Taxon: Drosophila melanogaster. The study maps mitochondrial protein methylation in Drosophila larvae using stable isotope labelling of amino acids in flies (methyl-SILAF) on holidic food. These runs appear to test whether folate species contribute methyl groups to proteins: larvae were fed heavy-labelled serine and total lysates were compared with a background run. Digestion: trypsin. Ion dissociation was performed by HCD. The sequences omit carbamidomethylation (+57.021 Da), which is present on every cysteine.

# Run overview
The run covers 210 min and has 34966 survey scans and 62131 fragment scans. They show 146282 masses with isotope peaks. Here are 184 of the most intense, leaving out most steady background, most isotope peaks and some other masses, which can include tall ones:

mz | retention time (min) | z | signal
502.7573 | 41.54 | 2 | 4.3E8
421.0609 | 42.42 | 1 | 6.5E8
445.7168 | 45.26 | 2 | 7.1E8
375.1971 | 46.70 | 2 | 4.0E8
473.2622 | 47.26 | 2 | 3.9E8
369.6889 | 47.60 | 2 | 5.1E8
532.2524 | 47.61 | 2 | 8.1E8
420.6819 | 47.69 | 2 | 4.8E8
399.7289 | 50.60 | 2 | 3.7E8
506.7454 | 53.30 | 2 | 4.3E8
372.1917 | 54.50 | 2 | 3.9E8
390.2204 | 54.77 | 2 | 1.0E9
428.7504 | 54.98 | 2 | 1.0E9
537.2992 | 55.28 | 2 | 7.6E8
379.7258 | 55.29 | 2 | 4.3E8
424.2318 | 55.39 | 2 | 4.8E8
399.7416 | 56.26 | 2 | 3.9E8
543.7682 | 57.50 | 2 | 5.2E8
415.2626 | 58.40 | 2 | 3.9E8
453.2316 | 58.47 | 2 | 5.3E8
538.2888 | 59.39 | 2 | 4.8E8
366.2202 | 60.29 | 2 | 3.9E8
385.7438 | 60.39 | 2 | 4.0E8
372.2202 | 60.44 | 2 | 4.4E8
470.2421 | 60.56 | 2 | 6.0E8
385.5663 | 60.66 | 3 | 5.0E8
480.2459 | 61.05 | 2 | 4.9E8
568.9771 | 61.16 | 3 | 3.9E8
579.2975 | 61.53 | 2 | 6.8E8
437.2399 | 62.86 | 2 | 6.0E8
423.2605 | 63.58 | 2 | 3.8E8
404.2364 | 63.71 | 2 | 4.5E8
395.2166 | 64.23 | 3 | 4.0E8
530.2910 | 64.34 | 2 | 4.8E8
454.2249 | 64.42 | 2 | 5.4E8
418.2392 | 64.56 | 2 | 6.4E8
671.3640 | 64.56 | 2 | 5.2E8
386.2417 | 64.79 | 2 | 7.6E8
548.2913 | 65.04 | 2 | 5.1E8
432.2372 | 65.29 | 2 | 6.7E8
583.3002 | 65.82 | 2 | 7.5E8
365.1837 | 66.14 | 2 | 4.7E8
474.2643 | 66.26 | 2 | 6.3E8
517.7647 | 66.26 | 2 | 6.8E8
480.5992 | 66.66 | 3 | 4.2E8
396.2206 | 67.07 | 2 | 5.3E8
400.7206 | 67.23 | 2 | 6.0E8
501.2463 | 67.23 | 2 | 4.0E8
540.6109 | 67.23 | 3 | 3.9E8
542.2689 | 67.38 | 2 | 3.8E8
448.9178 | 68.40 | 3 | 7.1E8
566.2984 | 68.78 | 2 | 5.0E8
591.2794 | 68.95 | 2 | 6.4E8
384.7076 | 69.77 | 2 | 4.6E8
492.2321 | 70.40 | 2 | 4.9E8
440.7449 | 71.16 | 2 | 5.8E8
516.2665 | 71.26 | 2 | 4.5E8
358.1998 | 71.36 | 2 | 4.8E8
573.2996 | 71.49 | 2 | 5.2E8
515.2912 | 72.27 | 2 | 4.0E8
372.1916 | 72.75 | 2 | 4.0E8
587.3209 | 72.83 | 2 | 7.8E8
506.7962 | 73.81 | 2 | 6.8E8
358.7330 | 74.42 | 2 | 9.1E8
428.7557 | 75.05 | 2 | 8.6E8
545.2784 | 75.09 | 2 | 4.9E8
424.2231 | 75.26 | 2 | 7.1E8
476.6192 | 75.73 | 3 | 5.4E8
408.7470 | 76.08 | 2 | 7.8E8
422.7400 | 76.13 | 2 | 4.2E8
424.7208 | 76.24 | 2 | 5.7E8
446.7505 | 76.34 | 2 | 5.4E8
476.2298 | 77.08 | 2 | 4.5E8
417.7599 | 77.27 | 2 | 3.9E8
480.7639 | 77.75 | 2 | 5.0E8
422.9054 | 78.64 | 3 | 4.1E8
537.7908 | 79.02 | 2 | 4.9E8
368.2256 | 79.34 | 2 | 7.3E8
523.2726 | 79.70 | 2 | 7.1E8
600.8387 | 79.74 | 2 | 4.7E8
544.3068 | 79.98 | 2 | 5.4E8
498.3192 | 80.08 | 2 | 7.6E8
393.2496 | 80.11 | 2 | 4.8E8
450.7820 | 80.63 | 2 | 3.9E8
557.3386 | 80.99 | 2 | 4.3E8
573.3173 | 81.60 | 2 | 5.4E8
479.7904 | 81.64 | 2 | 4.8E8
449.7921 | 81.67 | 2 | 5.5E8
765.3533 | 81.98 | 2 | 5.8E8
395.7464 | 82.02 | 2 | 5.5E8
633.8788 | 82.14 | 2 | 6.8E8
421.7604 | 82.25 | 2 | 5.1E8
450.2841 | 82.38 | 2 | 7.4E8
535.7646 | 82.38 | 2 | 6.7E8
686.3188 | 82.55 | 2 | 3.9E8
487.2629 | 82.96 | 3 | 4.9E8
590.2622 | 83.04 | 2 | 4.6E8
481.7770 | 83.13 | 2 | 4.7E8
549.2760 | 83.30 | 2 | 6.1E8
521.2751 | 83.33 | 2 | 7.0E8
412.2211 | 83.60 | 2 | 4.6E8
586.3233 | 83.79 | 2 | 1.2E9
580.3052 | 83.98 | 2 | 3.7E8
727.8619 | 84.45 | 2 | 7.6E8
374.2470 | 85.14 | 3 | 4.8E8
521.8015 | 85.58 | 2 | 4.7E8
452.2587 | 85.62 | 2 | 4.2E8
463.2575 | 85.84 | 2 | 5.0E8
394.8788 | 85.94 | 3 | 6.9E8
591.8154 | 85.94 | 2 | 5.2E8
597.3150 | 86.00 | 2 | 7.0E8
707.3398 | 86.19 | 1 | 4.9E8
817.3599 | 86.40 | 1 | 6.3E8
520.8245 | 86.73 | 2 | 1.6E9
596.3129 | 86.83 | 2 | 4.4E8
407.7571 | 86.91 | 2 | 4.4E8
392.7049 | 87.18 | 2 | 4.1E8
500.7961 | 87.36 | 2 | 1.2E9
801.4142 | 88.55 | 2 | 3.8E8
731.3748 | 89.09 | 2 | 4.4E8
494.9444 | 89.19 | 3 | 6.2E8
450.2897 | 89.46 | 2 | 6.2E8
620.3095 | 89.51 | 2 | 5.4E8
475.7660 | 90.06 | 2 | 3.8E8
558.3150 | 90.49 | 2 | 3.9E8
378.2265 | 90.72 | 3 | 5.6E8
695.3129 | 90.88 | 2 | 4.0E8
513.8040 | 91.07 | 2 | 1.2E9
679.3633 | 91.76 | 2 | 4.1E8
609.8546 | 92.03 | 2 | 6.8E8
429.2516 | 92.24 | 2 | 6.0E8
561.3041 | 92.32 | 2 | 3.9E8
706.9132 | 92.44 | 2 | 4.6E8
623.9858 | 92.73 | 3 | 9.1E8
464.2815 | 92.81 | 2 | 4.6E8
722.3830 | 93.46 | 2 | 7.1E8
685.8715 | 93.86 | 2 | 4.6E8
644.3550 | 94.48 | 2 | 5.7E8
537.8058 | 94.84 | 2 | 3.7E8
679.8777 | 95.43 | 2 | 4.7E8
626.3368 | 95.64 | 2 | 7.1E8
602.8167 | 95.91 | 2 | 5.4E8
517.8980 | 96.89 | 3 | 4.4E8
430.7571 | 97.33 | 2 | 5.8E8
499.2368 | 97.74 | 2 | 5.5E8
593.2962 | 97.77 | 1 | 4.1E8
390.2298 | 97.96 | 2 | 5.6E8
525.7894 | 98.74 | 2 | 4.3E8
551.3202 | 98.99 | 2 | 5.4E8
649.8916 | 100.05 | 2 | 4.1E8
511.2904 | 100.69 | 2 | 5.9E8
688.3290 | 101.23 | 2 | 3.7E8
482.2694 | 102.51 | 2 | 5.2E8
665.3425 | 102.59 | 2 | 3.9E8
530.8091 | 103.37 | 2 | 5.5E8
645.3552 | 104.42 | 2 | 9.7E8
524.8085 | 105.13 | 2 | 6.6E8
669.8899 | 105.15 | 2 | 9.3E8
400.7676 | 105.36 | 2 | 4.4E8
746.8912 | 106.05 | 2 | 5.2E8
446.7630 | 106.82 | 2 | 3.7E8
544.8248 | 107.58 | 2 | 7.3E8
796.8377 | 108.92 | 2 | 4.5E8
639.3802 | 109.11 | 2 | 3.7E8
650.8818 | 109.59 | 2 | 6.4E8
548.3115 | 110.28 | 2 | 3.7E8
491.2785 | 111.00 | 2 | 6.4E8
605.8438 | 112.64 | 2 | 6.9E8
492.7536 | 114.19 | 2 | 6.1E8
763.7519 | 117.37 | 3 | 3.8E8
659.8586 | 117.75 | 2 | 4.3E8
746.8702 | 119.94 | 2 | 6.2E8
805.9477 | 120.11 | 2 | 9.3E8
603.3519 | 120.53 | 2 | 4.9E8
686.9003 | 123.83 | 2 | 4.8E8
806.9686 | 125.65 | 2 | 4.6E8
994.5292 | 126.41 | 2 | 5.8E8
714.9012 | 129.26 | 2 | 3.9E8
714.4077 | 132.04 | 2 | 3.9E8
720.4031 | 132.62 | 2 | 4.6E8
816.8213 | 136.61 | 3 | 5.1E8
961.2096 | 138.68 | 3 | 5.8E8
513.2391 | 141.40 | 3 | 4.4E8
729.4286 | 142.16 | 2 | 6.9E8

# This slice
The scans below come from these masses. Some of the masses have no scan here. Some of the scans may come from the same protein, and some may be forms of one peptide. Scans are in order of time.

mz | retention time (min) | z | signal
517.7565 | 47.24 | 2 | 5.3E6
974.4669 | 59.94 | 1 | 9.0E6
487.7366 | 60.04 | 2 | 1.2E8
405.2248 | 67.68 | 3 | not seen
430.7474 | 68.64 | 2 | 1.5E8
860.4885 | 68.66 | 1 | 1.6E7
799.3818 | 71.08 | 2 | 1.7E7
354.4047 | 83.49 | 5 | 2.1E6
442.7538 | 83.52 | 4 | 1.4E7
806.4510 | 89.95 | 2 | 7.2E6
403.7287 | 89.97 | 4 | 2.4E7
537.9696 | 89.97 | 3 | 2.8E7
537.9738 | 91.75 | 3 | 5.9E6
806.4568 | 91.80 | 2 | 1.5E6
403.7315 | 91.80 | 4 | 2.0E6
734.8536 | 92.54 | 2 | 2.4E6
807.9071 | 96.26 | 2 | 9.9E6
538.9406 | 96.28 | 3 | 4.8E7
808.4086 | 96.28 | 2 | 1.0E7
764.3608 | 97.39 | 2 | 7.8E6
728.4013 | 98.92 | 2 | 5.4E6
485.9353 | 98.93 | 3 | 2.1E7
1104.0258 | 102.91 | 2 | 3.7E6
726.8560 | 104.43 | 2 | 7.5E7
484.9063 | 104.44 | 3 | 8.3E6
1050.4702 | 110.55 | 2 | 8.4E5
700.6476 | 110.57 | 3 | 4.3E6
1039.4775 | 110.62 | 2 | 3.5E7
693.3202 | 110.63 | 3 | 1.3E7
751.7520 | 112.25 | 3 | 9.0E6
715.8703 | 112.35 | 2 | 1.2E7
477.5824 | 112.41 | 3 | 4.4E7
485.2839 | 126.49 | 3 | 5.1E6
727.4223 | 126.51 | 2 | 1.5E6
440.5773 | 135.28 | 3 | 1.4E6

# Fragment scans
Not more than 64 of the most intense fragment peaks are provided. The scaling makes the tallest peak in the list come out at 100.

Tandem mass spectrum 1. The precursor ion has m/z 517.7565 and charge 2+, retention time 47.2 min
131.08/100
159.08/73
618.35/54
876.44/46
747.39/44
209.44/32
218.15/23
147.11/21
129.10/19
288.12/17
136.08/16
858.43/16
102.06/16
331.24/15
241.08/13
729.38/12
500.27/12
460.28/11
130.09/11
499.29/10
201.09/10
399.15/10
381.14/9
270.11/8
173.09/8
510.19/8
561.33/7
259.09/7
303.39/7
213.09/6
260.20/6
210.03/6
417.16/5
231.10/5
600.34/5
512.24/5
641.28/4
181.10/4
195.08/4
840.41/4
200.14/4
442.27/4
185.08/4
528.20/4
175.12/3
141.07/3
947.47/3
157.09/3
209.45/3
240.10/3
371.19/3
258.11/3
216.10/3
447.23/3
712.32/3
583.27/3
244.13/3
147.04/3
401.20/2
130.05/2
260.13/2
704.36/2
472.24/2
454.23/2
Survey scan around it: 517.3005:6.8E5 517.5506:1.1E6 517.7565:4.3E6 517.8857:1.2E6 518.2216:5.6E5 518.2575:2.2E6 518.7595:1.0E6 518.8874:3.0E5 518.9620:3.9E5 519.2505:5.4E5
Peaks accounted for: {"y1 +K": 147.11, "y2 +A": 218.15, "y3 +L": 331.24, "y4 +E": 460.28, "y5 +T": 561.33, "y6 +G": 618.35, "y7 +E": 747.39, "y8 +E": 876.44, "y9 +A": 947.47, "b2 +SA": 159.08, "b3 +E": 288.12, "b4 +E": 417.16, "y1-H2O": 129.10, "y1-NH3": 130.09, "y2-H2O": 200.14, "y4-H2O": 442.27, "y6-H2O": 600.34, "y7-H2O": 729.38, "y8-H2O": 858.43, "b2-H2O": 141.07, "b3-H2O": 270.11, "b4-H2O": 399.15, "a2": 131.08, "a3": 260.13, "int AE-CO": 173.09, "int AE": 201.09, "int TE-H2O": 213.09, "int TE": 231.10, "int EE-H2O": 241.08, "int EE": 259.09, "int GTEL": 401.20, "imm(E)": 102.06}
Candidates: {"SAEEGTELAK": 0.99}

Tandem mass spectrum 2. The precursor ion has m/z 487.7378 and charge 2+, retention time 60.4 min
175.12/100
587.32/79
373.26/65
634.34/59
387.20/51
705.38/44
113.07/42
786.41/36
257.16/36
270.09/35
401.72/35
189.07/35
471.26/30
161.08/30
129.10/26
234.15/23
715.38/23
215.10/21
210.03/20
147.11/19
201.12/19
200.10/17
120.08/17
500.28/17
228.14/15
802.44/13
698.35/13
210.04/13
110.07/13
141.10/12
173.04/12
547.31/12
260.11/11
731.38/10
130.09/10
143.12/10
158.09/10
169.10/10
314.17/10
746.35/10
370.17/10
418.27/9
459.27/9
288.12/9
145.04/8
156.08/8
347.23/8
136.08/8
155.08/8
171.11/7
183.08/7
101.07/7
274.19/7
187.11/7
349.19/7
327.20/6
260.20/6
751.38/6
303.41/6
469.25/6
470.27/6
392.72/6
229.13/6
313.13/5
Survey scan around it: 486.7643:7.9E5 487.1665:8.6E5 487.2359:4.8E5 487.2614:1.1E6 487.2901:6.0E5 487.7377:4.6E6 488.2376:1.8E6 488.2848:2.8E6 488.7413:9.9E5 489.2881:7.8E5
Peaks accounted for: {"y1 +R": 175.12, "y3 +PD": 387.20, "y4 +I": 500.28, "y5 +S": 587.32, "y6 +Q": 715.38, "y7 +A": 786.41, "b2 +GM": 189.07, "b3 +A": 260.11, "y1-NH3": 158.09, "y3-NH3": 370.17, "y6-NH3": 698.35, "y6-H2O++": 349.19, "a2": 161.08, "imm(Q)": 101.07}
Candidates: {"GMAQSIPDR": 0.90}

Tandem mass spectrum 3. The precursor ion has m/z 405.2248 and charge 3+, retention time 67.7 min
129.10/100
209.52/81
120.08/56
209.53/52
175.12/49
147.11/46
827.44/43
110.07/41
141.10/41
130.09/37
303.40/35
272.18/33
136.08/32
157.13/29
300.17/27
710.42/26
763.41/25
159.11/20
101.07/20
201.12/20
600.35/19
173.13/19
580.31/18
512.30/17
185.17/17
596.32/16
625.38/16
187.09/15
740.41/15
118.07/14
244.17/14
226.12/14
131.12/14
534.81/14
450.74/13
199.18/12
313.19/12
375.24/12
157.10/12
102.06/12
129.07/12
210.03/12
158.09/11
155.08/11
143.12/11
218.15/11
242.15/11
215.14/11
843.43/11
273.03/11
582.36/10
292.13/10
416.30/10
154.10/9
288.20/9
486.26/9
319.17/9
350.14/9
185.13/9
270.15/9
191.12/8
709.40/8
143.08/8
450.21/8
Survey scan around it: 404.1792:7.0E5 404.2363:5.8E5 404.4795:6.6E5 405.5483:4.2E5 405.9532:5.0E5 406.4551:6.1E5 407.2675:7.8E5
Peaks accounted for: {"y1 +R": 175.12, "y2 +L": 288.20, "y3 +S": 375.24, "y4 +H": 512.30, "y5 +I": 625.38, "y6 +D": 740.41, "y7 +S": 827.44, "y1-NH3": 158.09, "b3-H2O": 270.15, "a2": 159.11, "imm(H)": 110.07}
Candidates: {"VSTVSDIHSLR": 0.99}

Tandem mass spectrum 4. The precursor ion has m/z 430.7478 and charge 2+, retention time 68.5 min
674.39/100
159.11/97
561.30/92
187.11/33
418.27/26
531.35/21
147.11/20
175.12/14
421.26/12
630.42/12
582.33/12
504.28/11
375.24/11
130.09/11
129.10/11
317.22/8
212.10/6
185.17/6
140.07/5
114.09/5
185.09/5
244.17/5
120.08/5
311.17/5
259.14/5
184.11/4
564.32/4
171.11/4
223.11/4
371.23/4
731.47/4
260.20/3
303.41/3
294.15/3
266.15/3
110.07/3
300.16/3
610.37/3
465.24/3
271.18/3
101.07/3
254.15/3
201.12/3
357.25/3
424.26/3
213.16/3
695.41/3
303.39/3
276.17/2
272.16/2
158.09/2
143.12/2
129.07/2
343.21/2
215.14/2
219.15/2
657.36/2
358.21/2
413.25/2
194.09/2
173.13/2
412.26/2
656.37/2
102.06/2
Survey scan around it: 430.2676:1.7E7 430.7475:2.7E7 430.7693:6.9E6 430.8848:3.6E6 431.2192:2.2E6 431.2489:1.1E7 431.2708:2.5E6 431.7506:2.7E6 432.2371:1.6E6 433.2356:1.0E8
Peaks accounted for: {"y1 +R": 175.12, "y2 +T": 276.17, "y3 +V": 375.24, "y4 +E": 504.28, "y5 +G": 561.30, "y6 +I": 674.39, "b2 +SV": 187.11, "y1-NH3": 158.09, "y2-NH3": 259.14, "y3-NH3": 358.21, "y6-H2O": 656.37, "y6-NH3": 657.36, "a2": 159.11, "int IG-CO": 143.12, "int IG": 171.11, "int VT-CO": 173.13, "int VI-CO": 185.17, "int VT": 201.12, "int VI": 213.16, "int IGE": 300.16, "imm(E)": 102.06}
Candidates: {"SVIGEVTR": 0.95}
Apparently also in the isolation window: QTVITGIK [z=2] - y1 147.11, y2 260.20, y3 317.22, y4 418.27, y5 531.35, y6 630.42, y7 731.47

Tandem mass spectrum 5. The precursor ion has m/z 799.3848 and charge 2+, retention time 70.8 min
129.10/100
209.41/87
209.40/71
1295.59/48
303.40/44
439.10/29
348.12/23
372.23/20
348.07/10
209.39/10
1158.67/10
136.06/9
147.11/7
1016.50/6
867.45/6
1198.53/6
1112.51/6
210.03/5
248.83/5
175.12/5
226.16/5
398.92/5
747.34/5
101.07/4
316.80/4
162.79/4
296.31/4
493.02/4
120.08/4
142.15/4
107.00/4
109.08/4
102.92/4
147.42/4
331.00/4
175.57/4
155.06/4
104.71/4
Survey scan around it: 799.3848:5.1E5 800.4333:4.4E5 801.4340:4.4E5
Peaks accounted for: no assignments
Candidates: none found

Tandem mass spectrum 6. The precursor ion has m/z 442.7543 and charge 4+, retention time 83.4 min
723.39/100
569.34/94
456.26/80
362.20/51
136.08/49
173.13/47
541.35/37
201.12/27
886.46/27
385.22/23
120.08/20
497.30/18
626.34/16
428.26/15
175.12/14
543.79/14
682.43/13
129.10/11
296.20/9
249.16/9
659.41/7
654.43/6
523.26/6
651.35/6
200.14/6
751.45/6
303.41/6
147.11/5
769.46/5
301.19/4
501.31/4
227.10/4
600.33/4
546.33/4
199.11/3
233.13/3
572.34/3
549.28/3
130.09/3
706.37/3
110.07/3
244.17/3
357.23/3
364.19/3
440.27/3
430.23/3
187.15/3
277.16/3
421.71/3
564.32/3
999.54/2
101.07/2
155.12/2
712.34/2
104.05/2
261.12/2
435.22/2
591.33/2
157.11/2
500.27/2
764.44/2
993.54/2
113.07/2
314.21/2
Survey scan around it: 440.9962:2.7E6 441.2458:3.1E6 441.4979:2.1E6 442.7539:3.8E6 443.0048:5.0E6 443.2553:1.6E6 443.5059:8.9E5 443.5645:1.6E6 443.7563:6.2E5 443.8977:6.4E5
Peaks accounted for: {"y1 +R": 175.12, "y3 +HK": 440.27, "y4 +G": 497.30, "y5 +E": 626.34, "y6 +P": 723.39, "y6++": 362.20, "y7 +Y": 886.46, "y8 +I": 999.54, "y8++": 500.27, "y9++ +S": 543.79, "y10++ +L": 600.33, "b3 +RVE": 385.22, "b4 +A": 456.26, "b5 +I": 569.34, "b6 +L": 682.43, "b7 +S": 769.46, "y1-H2O": 157.11, "y6-NH3": 706.37, "y7-NH3++": 435.22, "y10-H2O++": 591.33, "b7-H2O": 751.45, "a3": 357.23, "a4": 428.26, "a5": 541.35, "a6": 654.43, "int LS-CO": 173.13, "int PE-CO": 199.11, "int LS": 201.12, "int PE": 227.10, "int YP-CO": 233.13, "int IY-CO": 249.16, "int YP": 261.12, "int IY": 277.16, "int ILS-H2O": 296.20, "int ILS": 314.21, "int SIY": 364.19, "int PEGHK": 549.28, "imm(H)": 110.07, "imm(Y)": 136.08}
Candidates: {"RVEAILSIYPEGHKR": 0.99}
Apparently also in the isolation window: FGMGATLSGTMKK [z=3] - y1 147.11, y5 564.32, y6 651.35, y7 764.44, y10 993.54

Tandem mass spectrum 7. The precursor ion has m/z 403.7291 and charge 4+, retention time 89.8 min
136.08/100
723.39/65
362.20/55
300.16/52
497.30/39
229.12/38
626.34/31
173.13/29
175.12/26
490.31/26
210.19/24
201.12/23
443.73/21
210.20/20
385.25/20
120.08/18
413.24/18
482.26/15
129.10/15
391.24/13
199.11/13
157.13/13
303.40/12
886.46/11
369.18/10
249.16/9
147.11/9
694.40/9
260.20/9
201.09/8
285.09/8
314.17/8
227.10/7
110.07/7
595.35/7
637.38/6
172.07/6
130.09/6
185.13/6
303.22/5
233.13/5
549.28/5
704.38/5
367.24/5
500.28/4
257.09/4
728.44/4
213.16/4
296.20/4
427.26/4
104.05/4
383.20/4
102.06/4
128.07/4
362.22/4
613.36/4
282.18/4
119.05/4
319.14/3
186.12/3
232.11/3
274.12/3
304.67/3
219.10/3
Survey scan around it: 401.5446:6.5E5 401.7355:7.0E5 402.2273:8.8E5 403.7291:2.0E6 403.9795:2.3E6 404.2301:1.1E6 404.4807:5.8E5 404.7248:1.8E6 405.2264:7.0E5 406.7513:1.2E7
Against scan 6, this peptide measures about 156.10 Da lighter. Shared peaks include scan 6's y1, y4, y5, y6, y6++, y7 and y8++. Moved by the same mass: that scan's b3 to 229.12 (b2 here), b4 to 300.16 (b3 here), b5 to 413.24 (b4 here), b7 to 613.36 (b6 here).
Peaks accounted for: {"y1 +R": 175.12, "y2 +K": 303.22, "y4 +GH": 497.30, "y5 +E": 626.34, "y6 +P": 723.39, "y6++": 362.20, "y7 +Y": 886.46, "y7++": 443.73, "y8++ +I": 500.28, "b2 +VE": 229.12, "b3 +A": 300.16, "b4 +I": 413.24, "b6 +LS": 613.36, "y5-H2O++": 304.67, "b6-H2O": 595.35, "a2": 201.12, "a4": 385.25, "int AI-CO": 157.13, "int AI": 185.13, "int PE-CO": 199.11, "int EA": 201.09, "int PE": 227.10, "int EAI": 314.17, "int EAIL": 427.26, "int PEGHK": 549.28, "imm(E)": 102.06, "imm(H)": 110.07, "imm(Y)": 136.08}
Candidates: {"VEAILSIYPEGHKR": 0.99}

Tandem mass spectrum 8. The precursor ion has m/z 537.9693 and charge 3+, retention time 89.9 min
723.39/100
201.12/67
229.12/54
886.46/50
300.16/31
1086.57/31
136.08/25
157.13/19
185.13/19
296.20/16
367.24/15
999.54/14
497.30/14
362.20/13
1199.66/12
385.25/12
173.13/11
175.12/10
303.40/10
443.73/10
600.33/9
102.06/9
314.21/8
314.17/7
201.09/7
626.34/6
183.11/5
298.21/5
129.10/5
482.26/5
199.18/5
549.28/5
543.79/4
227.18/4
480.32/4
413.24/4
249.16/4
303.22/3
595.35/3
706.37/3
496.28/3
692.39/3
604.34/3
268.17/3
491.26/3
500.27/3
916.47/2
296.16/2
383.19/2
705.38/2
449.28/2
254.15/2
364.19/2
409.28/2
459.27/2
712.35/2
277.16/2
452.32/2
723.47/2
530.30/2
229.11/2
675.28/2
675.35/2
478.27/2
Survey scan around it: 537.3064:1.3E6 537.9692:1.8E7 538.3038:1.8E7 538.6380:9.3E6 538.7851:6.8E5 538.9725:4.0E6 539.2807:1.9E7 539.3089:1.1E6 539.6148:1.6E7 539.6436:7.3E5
The same neutral mass as scan 7, at another charge and at about the same time. The peaks in common include that scan's y2, y4, y5, y6, y6++, y7, y7++ and y8++.
Peaks accounted for: {"y1 +R": 175.12, "y2 +K": 303.22, "y4 +GH": 497.30, "y5 +E": 626.34, "y6 +P": 723.39, "y6++": 362.20, "y7 +Y": 886.46, "y7++": 443.73, "y8 +I": 999.54, "y8++": 500.27, "y9 +S": 1086.57, "y9++": 543.79, "y10 +L": 1199.66, "y10++": 600.33, "y12++ +AI": 692.39, "b2 +VE": 229.12, "b3 +A": 300.16, "b4 +I": 413.24, "y6-H2O": 705.38, "y6-NH3": 706.37, "b6-H2O": 595.35, "a2": 201.12, "a4": 385.25, "int AI-CO": 157.13, "int AI": 185.13, "int IL-CO": 199.18, "int EA": 201.09, "int IL": 227.18, "int IY-CO": 249.16, "int IY": 277.16, "int EAI-H2O": 296.16, "int ILS-H2O": 296.20, "int AIL": 298.21, "int EAI": 314.17, "int ILS": 314.21, "int SIY": 364.19, "int PEGHK": 549.28, "imm(E)": 102.06, "imm(Y)": 136.08}
Candidates: {"VEAILSIYPEGHKR": 0.99}

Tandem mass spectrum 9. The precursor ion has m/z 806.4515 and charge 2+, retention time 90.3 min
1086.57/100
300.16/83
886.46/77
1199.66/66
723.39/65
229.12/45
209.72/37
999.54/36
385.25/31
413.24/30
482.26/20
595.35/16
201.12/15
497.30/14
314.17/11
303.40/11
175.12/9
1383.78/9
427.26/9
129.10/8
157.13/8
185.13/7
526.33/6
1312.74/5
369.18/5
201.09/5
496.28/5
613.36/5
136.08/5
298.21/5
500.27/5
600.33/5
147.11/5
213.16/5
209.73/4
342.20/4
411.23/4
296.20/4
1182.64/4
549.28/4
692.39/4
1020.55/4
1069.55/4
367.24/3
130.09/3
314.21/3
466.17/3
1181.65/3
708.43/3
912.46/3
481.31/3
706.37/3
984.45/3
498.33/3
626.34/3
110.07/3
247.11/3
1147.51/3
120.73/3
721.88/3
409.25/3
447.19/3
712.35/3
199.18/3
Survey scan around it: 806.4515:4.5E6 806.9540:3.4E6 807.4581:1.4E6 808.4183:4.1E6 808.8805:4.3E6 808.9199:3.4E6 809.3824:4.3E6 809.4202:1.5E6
Same neutral mass as scan 7, at another charge. The peaks in common include scan 7's b4, b6, y1, y4, y5, y6, y7 and y8++.
Peaks accounted for: {"y1 +R": 175.12, "y4 +GHK": 497.30, "y5 +E": 626.34, "y6 +P": 723.39, "y7 +Y": 886.46, "y8 +I": 999.54, "y8++": 500.27, "y9 +S": 1086.57, "y10 +L": 1199.66, "y10++": 600.33, "y11 +I": 1312.74, "y12 +A": 1383.78, "y12++": 692.39, "b2 +VE": 229.12, "b3 +A": 300.16, "b4 +I": 413.24, "b5 +L": 526.33, "b6 +S": 613.36, "y6-NH3": 706.37, "y9-NH3": 1069.55, "y10-H2O": 1181.65, "y10-NH3": 1182.64, "b6-H2O": 595.35, "b7-H2O": 708.43, "a2": 201.12, "a4": 385.25, "a5": 498.33, "int AI-CO": 157.13, "int AI": 185.13, "int EA": 201.09, "int ILS-H2O": 296.20, "int AIL": 298.21, "int EAI": 314.17, "int ILS": 314.21, "int EAIL": 427.26, "int YPEG": 447.19, "int PEGHK": 549.28, "imm(H)": 110.07, "imm(Y)": 136.08}
Candidates: {"VEAILSIYPEGHKR": 0.99}

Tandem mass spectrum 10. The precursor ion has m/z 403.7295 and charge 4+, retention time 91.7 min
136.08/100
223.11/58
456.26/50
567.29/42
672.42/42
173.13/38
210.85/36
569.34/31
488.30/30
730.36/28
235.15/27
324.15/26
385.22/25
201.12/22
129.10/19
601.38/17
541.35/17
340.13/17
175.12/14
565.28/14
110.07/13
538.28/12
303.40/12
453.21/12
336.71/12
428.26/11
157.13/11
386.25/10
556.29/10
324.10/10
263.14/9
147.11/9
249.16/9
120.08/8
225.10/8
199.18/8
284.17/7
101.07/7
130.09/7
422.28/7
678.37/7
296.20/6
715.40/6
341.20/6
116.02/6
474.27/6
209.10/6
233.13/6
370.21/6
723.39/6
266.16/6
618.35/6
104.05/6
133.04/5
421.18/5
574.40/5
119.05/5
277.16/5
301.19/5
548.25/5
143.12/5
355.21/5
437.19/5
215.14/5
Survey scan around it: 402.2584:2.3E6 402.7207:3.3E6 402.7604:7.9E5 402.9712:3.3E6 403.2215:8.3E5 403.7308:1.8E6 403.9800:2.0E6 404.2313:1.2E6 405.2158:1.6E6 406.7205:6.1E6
Compared with scan 6, the neutral mass is about 156.10 Da lighter. Shared peaks include scan 6's b3, b4 and b5. Shifted by that mass: that scan's y3 to 284.17 (y2 here), y4 to 341.20 (y3 here), y6 to 567.29 (y5 here), y7 to 730.36 (y6 here).
Peaks accounted for: {"y1 +K": 147.11, "y2 +H": 284.17, "y3 +G": 341.20, "y5 +PE": 567.29, "y6 +Y": 730.36, "b3 +RVE": 385.22, "b4 +A": 456.26, "b5 +I": 569.34, "y1-H2O": 129.10, "y1-NH3": 130.09, "y2-H2O": 266.16, "y4-NH3": 453.21, "b2-NH3++": 120.08, "a4": 428.26, "a5": 541.35, "int PEGH": 421.18, "imm(H)": 110.07, "imm(Y)": 136.08}
Candidates: {"RVEAILSIYPEGHK": 0.99}

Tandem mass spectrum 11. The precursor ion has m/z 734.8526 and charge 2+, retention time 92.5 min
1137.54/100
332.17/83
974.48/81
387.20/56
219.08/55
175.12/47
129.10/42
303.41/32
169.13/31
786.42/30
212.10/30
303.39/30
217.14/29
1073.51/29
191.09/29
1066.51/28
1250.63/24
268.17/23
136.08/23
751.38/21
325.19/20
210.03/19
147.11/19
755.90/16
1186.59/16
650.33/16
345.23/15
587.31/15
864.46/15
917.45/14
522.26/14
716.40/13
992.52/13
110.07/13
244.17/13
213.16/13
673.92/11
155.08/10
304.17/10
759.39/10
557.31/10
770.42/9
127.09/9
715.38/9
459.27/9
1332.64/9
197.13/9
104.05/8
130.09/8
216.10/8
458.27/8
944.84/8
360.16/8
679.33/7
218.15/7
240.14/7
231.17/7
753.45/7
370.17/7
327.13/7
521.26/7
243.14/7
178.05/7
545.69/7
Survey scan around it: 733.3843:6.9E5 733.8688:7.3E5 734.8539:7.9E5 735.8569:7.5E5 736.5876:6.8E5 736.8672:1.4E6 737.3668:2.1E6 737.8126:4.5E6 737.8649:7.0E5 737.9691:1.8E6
Relative to scan 2, the neutral mass is about 494.23 Da heavier. Recurring here: scan 2's y1, y3, y5, y6 and y7.
Peaks accounted for: {"y1 +R": 175.12, "y3 +PD": 387.20, "y5 +SI": 587.31, "y6 +Q": 715.38, "y7 +A": 786.42, "y8 +M": 917.45, "y9 +G": 974.48, "y10 +Y": 1137.54, "y11 +L": 1250.63, "b2 +M(+15.99)A": 219.08, "b3 +L": 332.17, "y3-NH3": 370.17, "b2-CH4SO": 155.08, "b3-CH4SO": 268.17, "a2": 191.09, "a3": 304.17, "int QS": 216.10, "imm(M)": 104.05, "imm(Y)": 136.08}
Candidates: {"M(+15.99)ALYGMAQSIPDR": 0.99}

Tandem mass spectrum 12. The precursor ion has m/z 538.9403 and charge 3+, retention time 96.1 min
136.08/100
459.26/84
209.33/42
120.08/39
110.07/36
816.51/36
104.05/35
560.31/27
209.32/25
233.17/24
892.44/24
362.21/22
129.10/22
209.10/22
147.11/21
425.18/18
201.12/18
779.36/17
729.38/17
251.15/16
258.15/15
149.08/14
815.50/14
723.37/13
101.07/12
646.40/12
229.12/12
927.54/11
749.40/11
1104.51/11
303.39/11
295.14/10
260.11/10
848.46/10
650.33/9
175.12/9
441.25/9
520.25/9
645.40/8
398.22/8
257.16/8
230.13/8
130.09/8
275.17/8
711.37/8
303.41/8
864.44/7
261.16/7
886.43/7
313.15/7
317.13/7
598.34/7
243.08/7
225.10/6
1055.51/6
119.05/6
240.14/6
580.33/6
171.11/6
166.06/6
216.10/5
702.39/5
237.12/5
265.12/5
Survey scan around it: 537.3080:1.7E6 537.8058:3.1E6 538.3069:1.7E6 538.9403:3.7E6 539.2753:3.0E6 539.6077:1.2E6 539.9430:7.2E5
Peaks accounted for: {"y1 +K": 147.11, "y2 +Q": 275.17, "y3 +S": 362.21, "y4 +P": 459.26, "y4++": 230.13, "y5 +T": 560.31, "y6 +Y": 723.37, "y7 +Y": 886.43, "y9 +SM": 1104.51, "b2 +LF": 261.16, "b5 +LHS": 598.34, "b6 +M": 729.38, "b7 +Y": 892.44, "b8 +Y": 1055.51, "y1-H2O": 129.10, "y1-NH3": 130.09, "y2-H2O": 257.16, "y2-NH3": 258.15, "y4-H2O": 441.25, "b5-H2O": 580.33, "b6-H2O": 711.37, "a2": 233.17, "a7": 864.44, "int SQ": 216.10, "int HS": 225.10, "int YT-CO": 237.12, "int LH": 251.15, "int YT": 265.12, "int PSQ-H2O": 295.14, "int PSQ": 313.15, "int FLH": 398.22, "imm(Q)": 101.07, "imm(M)": 104.05, "imm(H)": 110.07, "imm(F)": 120.08, "imm(Y)": 136.08}
Candidates: {"LFLHSMYYTPSQK": 0.99}

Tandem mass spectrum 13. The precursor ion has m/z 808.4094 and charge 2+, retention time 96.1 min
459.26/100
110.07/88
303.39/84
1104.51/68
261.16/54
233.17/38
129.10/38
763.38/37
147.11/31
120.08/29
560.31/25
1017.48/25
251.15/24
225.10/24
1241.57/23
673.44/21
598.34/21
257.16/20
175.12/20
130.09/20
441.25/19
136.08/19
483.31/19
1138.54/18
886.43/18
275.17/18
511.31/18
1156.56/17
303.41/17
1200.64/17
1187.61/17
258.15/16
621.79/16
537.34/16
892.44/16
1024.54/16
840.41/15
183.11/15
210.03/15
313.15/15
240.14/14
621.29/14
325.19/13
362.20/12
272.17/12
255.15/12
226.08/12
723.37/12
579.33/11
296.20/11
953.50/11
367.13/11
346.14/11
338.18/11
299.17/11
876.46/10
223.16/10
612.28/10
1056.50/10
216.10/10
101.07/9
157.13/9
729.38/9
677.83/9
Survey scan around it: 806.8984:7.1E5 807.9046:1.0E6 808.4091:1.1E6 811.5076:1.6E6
Peaks accounted for: {"y1 +K": 147.11, "y2 +Q": 275.17, "y3 +S": 362.20, "y4 +P": 459.26, "y5 +T": 560.31, "y6 +Y": 723.37, "y7 +Y": 886.43, "y8 +M": 1017.48, "y9 +S": 1104.51, "y10 +H": 1241.57, "y10++": 621.29, "y11++ +L": 677.83, "b2 +LF": 261.16, "b4 +LH": 511.31, "b5 +S": 598.34, "b6 +M": 729.38, "b7 +Y": 892.44, "b9 +YT": 1156.56, "y1-H2O": 129.10, "y1-NH3": 130.09, "y2-H2O": 257.16, "y2-NH3": 258.15, "y4-H2O": 441.25, "y10-H2O++": 612.28, "b9-H2O": 1138.54, "a2": 233.17, "a4": 483.31, "int SQ": 216.10, "int LH-CO": 223.16, "int HS": 225.10, "int LH": 251.15, "int PSQ": 313.15, "int LHS": 338.18, "imm(Q)": 101.07, "imm(H)": 110.07, "imm(F)": 120.08, "imm(Y)": 136.08, "y10++ isotope": 621.79}
Candidates: {"LFLHSMYYTPSQK as its M+1 isotope": 0.99}

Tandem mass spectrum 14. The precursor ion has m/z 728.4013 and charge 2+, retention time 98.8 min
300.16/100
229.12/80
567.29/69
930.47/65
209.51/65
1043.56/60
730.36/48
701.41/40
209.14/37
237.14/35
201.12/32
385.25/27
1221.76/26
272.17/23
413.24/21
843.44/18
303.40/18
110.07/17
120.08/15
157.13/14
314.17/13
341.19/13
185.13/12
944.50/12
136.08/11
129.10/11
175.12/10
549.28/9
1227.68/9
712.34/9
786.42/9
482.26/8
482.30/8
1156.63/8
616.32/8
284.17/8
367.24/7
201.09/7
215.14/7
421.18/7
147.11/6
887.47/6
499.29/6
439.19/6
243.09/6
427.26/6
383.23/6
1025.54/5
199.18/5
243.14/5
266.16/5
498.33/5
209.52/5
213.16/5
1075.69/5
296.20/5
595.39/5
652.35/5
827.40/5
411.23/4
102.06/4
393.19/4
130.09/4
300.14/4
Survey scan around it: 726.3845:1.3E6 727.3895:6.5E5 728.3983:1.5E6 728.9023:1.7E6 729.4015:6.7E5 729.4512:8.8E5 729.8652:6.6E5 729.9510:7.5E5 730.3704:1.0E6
Compared with scan 8, this peptide measures about 156.10 Da lighter. Recurring here: scan 8's b2, b3 and b4. Shifted by that mass: scan 8's y2 to 147.11 (y1 here), y4 to 341.19 (y3 here), y6 to 567.29 (y5 here), y7 to 730.36 (y6 here), y8 to 843.44 (y7 here).
Peaks accounted for: {"y1 +K": 147.11, "y2 +H": 284.17, "y3 +G": 341.19, "y5 +PE": 567.29, "y6 +Y": 730.36, "y7 +I": 843.44, "y8 +S": 930.47, "y9 +L": 1043.56, "y10 +I": 1156.63, "y11 +A": 1227.68, "b2 +VE": 229.12, "b3 +A": 300.16, "b4 +I": 413.24, "y1-H2O": 129.10, "y1-NH3": 130.09, "y2-H2O": 266.16, "y5-H2O": 549.28, "y6-H2O": 712.34, "y9-H2O": 1025.54, "a2": 201.12, "a4": 385.25, "int AI-CO": 157.13, "int AI": 185.13, "int EA": 201.09, "int EAI": 314.17, "int PEGH": 421.18, "int EAIL": 427.26, "imm(E)": 102.06, "imm(H)": 110.07, "imm(Y)": 136.08}
Candidates: {"VEAILSIYPEGHK": 0.99}

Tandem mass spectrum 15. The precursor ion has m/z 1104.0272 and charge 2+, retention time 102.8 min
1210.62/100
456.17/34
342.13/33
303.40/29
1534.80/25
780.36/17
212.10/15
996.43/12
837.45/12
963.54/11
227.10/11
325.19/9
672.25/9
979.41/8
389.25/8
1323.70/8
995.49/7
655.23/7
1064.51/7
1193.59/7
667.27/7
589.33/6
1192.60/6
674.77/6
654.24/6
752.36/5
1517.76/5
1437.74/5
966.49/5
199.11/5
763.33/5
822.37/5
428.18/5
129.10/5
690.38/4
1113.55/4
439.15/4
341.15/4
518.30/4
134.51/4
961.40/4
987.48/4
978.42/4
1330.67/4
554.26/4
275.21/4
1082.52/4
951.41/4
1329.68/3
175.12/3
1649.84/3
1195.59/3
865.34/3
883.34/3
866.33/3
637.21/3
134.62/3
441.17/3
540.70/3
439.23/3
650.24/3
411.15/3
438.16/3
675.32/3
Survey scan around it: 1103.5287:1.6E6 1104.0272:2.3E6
Peaks accounted for: {"y2 +KK": 275.21, "y3 +N": 389.25, "y4 +E": 518.30, "y5 +A": 589.33, "y6 +T": 690.38, "y7 +F": 837.45, "y8 +E": 966.49, "y9 +F": 1113.55, "y10 +P": 1210.62, "y11 +I": 1323.70, "y12 +N": 1437.74, "y13 +P": 1534.80, "y17++": 995.49, "b6": 672.25, "b8 +PN": 883.34, "b9 +I": 996.43, "y1-H2O": 129.10, "y10-H2O": 1192.60, "y10-NH3": 1193.59, "y13-NH3": 1517.76, "b6-H2O": 654.24, "b6-NH3": 655.23, "b8-H2O": 865.34, "b8-NH3": 866.33, "b9-H2O": 978.42, "b9-NH3": 979.41, "int TP": 199.11, "int NP": 212.10, "int PE": 227.10, "int PNI": 325.19, "int PED": 342.13, "int NPNI": 439.23, "int DNPN": 441.17, "int PEDN": 456.17, "int PEDNPN": 667.27}
Candidates: {"DTPEDNPNIPFEFTAENKK as its M+1 isotope": 0.99}

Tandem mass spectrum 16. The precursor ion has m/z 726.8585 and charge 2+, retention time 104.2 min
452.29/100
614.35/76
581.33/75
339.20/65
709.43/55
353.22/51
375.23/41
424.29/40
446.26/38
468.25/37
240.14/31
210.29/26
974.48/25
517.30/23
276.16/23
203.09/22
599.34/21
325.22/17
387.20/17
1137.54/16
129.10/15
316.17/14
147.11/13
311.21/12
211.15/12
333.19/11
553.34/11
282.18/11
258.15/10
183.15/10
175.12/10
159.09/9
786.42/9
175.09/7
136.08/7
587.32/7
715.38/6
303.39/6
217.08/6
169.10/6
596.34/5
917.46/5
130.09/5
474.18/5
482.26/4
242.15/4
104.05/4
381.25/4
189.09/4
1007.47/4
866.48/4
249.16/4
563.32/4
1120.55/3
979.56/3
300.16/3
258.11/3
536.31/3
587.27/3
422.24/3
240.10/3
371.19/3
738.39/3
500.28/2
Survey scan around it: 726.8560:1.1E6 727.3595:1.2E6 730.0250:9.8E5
Relative to scan 11, this peptide measures about 15.99 Da lighter. Shared peaks include that scan's y1, y3, y5, y6, y7, y8, y9 and y10. Shifted by that mass: that scan's b2 to 203.09, b3 to 316.17.
Peaks accounted for: {"y1 +R": 175.12, "y3 +PD": 387.20, "y4 +I": 500.28, "y5 +S": 587.32, "y6 +Q": 715.38, "y7 +A": 786.42, "y8 +M": 917.46, "y9 +G": 974.48, "y10 +Y": 1137.54, "b2 +MA": 203.09, "b3 +L": 316.17, "a2": 175.09, "imm(M)": 104.05, "imm(Y)": 136.08}
Candidates: {"MALYGMAQSIPDR": 0.90}

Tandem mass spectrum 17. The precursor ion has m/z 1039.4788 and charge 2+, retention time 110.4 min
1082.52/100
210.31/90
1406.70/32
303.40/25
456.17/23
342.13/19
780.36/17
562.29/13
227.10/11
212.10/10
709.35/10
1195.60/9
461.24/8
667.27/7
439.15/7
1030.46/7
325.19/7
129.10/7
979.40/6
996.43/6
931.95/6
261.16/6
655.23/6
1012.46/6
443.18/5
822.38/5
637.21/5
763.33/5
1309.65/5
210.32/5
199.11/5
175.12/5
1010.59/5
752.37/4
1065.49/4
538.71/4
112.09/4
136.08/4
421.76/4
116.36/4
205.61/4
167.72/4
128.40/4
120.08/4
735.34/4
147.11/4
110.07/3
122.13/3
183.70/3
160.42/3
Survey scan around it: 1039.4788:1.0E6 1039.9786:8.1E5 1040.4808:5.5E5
Peaks accounted for: {"y1 +K": 147.11, "y2 +N": 261.16, "y4 +AE": 461.24, "y5 +T": 562.29, "y6 +F": 709.35, "y9 +PFE": 1082.52, "y10 +I": 1195.60, "y11 +N": 1309.65, "y12 +P": 1406.70, "b4": 443.18, "b9": 996.43, "y1-H2O": 129.10, "y9-NH3": 1065.49, "y13-NH3++": 752.37, "b6-NH3": 655.23, "b9-NH3": 979.40, "parent-H2O++": 1030.46, "int TP": 199.11, "int NP": 212.10, "int PE": 227.10, "int PNI": 325.19, "int PED": 342.13, "int PEDN": 456.17, "int PEDNPN": 667.27, "imm(F)": 120.08}
Candidates: {"DTPEDNPNIPFEFTAENK": 0.99}

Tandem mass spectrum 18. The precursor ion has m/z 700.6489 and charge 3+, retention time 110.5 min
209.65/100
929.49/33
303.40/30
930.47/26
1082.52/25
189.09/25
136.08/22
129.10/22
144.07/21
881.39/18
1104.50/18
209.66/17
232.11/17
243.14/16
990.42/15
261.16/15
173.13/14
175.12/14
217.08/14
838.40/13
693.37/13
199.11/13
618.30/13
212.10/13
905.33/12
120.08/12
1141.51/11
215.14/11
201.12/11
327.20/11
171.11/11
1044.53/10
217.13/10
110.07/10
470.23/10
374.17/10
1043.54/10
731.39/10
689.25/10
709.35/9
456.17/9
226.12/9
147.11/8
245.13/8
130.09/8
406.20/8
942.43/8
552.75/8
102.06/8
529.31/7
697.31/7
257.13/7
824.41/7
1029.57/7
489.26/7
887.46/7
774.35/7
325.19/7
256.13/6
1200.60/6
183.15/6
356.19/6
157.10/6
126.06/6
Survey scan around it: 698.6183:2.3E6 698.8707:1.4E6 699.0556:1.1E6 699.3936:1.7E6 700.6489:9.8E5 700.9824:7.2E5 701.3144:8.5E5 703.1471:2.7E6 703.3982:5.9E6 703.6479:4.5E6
Peaks accounted for: {"y1 +K": 147.11, "y2 +N": 261.16, "y6": 709.35, "y7 +E": 838.40, "y9 +PF": 1082.52, "y16++": 942.43, "b2 +DT": 217.08, "b8": 905.33, "y1-H2O": 129.10, "y1-NH3": 130.09, "a2": 189.09, "imm(E)": 102.06, "imm(F)": 120.08}
Candidates: {"DTPEDNPNIPFEFTAENK plus a sodium ion in place of a proton (+21.982 Da), site not determined": 0.40, "anything else": 0.60}

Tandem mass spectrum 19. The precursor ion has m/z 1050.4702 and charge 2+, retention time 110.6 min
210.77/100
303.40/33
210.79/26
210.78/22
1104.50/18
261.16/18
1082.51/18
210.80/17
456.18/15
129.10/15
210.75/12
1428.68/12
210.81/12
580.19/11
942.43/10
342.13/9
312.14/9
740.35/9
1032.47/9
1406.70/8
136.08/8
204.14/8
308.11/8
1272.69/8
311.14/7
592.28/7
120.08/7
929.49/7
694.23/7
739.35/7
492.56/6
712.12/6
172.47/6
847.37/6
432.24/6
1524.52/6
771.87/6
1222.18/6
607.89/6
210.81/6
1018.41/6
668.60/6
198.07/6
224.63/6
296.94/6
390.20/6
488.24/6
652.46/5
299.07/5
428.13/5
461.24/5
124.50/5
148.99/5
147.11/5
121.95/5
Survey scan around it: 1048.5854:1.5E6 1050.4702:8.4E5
Peaks accounted for: {"y1 +K": 147.11, "y2 +N": 261.16, "y3 +E": 390.20, "y4 +A": 461.24, "y9": 1082.51, "y12 +PNI": 1406.70, "b5": 580.19, "b6 +N": 694.23, "b9 +PNI": 1018.41, "y1-H2O": 129.10, "imm(F)": 120.08}
Candidates: {"DTPEDNPNIPFEFTAENK with a sodium ion in place of a proton (+21.982 Da) (unlocalised)": 0.40, "anything else": 0.60}

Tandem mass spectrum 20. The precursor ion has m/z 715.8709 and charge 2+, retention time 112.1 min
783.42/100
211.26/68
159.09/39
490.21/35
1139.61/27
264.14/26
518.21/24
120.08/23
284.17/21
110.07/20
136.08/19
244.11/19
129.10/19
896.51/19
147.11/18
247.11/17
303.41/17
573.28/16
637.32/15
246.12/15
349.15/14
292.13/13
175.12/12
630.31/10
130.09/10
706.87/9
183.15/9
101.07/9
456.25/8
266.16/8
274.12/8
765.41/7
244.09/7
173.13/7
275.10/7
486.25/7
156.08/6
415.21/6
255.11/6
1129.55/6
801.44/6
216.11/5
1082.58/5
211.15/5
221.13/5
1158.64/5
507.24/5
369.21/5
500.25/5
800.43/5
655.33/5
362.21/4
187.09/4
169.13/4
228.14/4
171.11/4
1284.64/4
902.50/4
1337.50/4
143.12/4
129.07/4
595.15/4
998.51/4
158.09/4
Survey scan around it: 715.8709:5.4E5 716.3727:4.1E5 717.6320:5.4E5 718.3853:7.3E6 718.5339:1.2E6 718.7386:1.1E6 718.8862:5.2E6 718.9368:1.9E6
Peaks accounted for: {"y1 +K": 147.11, "y2 +H": 284.17, "y3 +M": 415.21, "y4 +A": 486.25, "y5 +S": 573.28, "y7 +PI": 783.42, "y8 +L": 896.51, "y9 +W": 1082.58, "y10 +G": 1139.61, "b2 +QY": 292.13, "b3 +G": 349.15, "b11": 1284.64, "y1-H2O": 129.10, "y1-NH3": 130.09, "y2-H2O": 266.16, "y7-H2O": 765.41, "b2-H2O": 274.12, "b2-NH3": 275.10, "b4-NH3": 518.21, "b5-H2O": 630.31, "b9-H2O": 998.51, "b10-H2O": 1129.55, "a1": 101.07, "a2": 264.14, "parent-H2O++": 706.87, "int LP-CO": 183.15, "int LP": 211.15, "int GW-CO": 216.11, "int GW": 244.11, "int PISA": 369.21, "int PISAM": 500.25, "int PISAMH": 637.32, "imm(H)": 110.07, "imm(Y)": 136.08, "imm(W)": 159.09}
Candidates: {"QYGWLPISAMHK": 0.99}

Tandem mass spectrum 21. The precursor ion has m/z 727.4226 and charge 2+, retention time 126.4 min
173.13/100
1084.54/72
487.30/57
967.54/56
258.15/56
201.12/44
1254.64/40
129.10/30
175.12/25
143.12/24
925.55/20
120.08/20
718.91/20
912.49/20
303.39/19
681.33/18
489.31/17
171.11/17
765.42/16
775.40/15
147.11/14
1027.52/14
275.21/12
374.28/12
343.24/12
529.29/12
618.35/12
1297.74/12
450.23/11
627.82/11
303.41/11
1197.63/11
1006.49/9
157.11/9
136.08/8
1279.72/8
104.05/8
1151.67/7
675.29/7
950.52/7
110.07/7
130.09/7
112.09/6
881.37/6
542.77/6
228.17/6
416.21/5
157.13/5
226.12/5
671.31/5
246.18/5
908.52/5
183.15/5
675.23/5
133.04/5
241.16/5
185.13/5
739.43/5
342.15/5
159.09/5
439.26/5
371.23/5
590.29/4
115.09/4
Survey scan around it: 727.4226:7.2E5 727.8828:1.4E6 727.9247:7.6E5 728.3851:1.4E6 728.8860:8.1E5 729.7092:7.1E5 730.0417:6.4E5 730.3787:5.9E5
Peaks accounted for: {"y1 +R": 175.12, "y4 +LAQ": 487.30, "y8": 925.55, "y12": 1297.74, "b4": 416.21, "b5 +I": 529.29, "b7 +PL": 739.43, "b9 +LD": 967.54, "b11 +LA": 1151.67, "b12 +Q": 1279.72, "y1-H2O": 157.11, "y8-NH3": 908.52, "b9-NH3": 950.52, "parent-NH3++": 718.91, "int PLLD": 439.26, "imm(M)": 104.05, "imm(R-NH3)": 112.09}
Candidates: {"RGAMIPLLDLAQR": 0.99}

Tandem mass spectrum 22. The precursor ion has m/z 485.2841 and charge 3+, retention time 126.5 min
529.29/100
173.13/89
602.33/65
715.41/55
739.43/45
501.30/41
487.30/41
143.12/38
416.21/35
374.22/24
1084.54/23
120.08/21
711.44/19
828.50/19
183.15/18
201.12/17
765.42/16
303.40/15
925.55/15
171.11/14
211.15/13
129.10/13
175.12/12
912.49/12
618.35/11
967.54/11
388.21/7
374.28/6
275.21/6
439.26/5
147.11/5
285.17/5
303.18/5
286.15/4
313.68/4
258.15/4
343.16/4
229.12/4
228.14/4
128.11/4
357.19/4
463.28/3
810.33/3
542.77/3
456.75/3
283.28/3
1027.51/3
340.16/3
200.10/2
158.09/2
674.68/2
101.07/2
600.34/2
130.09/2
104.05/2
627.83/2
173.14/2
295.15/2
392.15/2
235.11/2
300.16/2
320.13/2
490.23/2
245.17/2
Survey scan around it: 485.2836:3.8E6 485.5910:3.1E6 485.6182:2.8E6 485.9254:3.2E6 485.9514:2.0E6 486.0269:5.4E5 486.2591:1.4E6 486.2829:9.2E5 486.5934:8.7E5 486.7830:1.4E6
The same neutral mass as scan 21, at another charge and at about the same time. The peaks in common include that scan's b4, b5, b7, b9, y1, y4 and y8.
Peaks accounted for: {"y1 +R": 175.12, "y2 +Q": 303.18, "y3 +A": 374.22, "y4 +L": 487.30, "y5 +D": 602.33, "y6 +L": 715.41, "y7 +L": 828.50, "y8 +P": 925.55, "y8++": 463.28, "b3 +RGA": 285.17, "b4 +M": 416.21, "b5 +I": 529.29, "b6++ +P": 313.68, "b7 +L": 739.43, "b9 +LD": 967.54, "y1-NH3": 158.09, "y2-NH3": 286.15, "y3-NH3": 357.19, "a4": 388.21, "a5": 501.30, "a7": 711.44, "int IP-CO": 183.15, "int AQ": 200.10, "int LD-CO": 201.12, "int IP": 211.15, "int LD": 229.12, "int DLA": 300.16, "int PLLD": 439.26, "imm(Q)": 101.07, "imm(M)": 104.05}
Candidates: {"RGAMIPLLDLAQR": 0.99}

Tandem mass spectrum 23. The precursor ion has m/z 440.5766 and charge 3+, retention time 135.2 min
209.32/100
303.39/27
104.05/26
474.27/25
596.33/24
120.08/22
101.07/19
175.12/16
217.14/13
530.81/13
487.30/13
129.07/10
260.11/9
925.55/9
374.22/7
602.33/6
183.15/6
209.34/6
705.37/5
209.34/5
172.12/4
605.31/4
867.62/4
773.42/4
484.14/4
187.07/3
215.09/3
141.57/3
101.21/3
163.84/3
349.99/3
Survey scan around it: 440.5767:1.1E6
Peaks accounted for: no assignments
Candidates: unidentified

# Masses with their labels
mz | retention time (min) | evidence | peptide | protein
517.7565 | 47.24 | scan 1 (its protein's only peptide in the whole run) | SAEEGTELAK | RE03780p (Q9VNP6) (rests on one peptide)
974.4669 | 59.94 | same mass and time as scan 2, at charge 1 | GMAQSIPDR | Sply
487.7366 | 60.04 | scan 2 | GMAQSIPDR | Sply
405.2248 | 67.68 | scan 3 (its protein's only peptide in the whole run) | VSTVSDIHSLR | Sr-CI (rests on one peptide)
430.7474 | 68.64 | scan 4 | SVIGEVTR | Sply
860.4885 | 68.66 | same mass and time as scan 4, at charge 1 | SVIGEVTR | Sply
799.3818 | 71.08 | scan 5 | unknown | -
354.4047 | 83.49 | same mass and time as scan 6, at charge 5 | RVEAILSIYPEGHKR | ND-24
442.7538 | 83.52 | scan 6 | RVEAILSIYPEGHKR | ND-24
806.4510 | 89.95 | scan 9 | VEAILSIYPEGHKR | ND-24
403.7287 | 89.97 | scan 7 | VEAILSIYPEGHKR | ND-24
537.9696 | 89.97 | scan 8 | VEAILSIYPEGHKR | ND-24
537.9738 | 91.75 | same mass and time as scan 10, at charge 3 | RVEAILSIYPEGHK | ND-24
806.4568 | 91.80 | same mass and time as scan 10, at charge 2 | RVEAILSIYPEGHK | ND-24
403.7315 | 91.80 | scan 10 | RVEAILSIYPEGHK | ND-24
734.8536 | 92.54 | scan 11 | M(+15.99)ALYGMAQSIPDR | Sply
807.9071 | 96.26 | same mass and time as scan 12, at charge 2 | LFLHSMYYTPSQK | Sply
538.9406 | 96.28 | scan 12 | LFLHSMYYTPSQK | Sply
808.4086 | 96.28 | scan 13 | LFLHSMYYTPSQK as its M+1 isotope | Sply
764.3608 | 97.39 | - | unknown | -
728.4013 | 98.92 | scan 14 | VEAILSIYPEGHK | ND-24
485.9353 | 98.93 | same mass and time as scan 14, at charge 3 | VEAILSIYPEGHK | ND-24
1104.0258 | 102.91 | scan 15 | DTPEDNPNIPFEFTAENKK as its M+1 isotope | ND-24
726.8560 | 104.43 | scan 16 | MALYGMAQSIPDR | Sply
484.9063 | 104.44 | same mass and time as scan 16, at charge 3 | MALYGMAQSIPDR | Sply
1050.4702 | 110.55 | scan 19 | DTPEDNPNIPFEFTAENK plus a sodium ion in place of a proton (+21.982 Da), site not determined (only a guess) | ND-24, if the peptide is right
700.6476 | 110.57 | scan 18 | DTPEDNPNIPFEFTAENK, carrying a sodium ion in place of a proton (+21.982 Da) at an undetermined site (only a guess) | ND-24, if the peptide is right
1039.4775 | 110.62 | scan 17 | DTPEDNPNIPFEFTAENK | ND-24
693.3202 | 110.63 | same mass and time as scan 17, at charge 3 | DTPEDNPNIPFEFTAENK | ND-24
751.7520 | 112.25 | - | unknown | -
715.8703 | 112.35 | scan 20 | QYGWLPISAMHK | ND-24
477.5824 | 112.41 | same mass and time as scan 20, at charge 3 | QYGWLPISAMHK | ND-24
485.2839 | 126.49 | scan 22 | RGAMIPLLDLAQR | ND-24
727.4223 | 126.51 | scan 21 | RGAMIPLLDLAQR | ND-24
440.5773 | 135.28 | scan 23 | unknown | -

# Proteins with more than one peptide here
- Scans 2, 4, 11, 12, 13 and 16: 4 peptides of Sphingosine-1-phosphate lyase (Sply, Q9V7Y2). These scans cover residues 512-545 of its 545 residues.
- Scans 6, 7, 8, 9, 10, 14, 15, 17, 20, 21 and 22: 8 peptides of GH08937p (ND-24, Q7JYN2). These scans cover residues 63-120 of its 269 residues. Scans 18 and 19 may belong here too.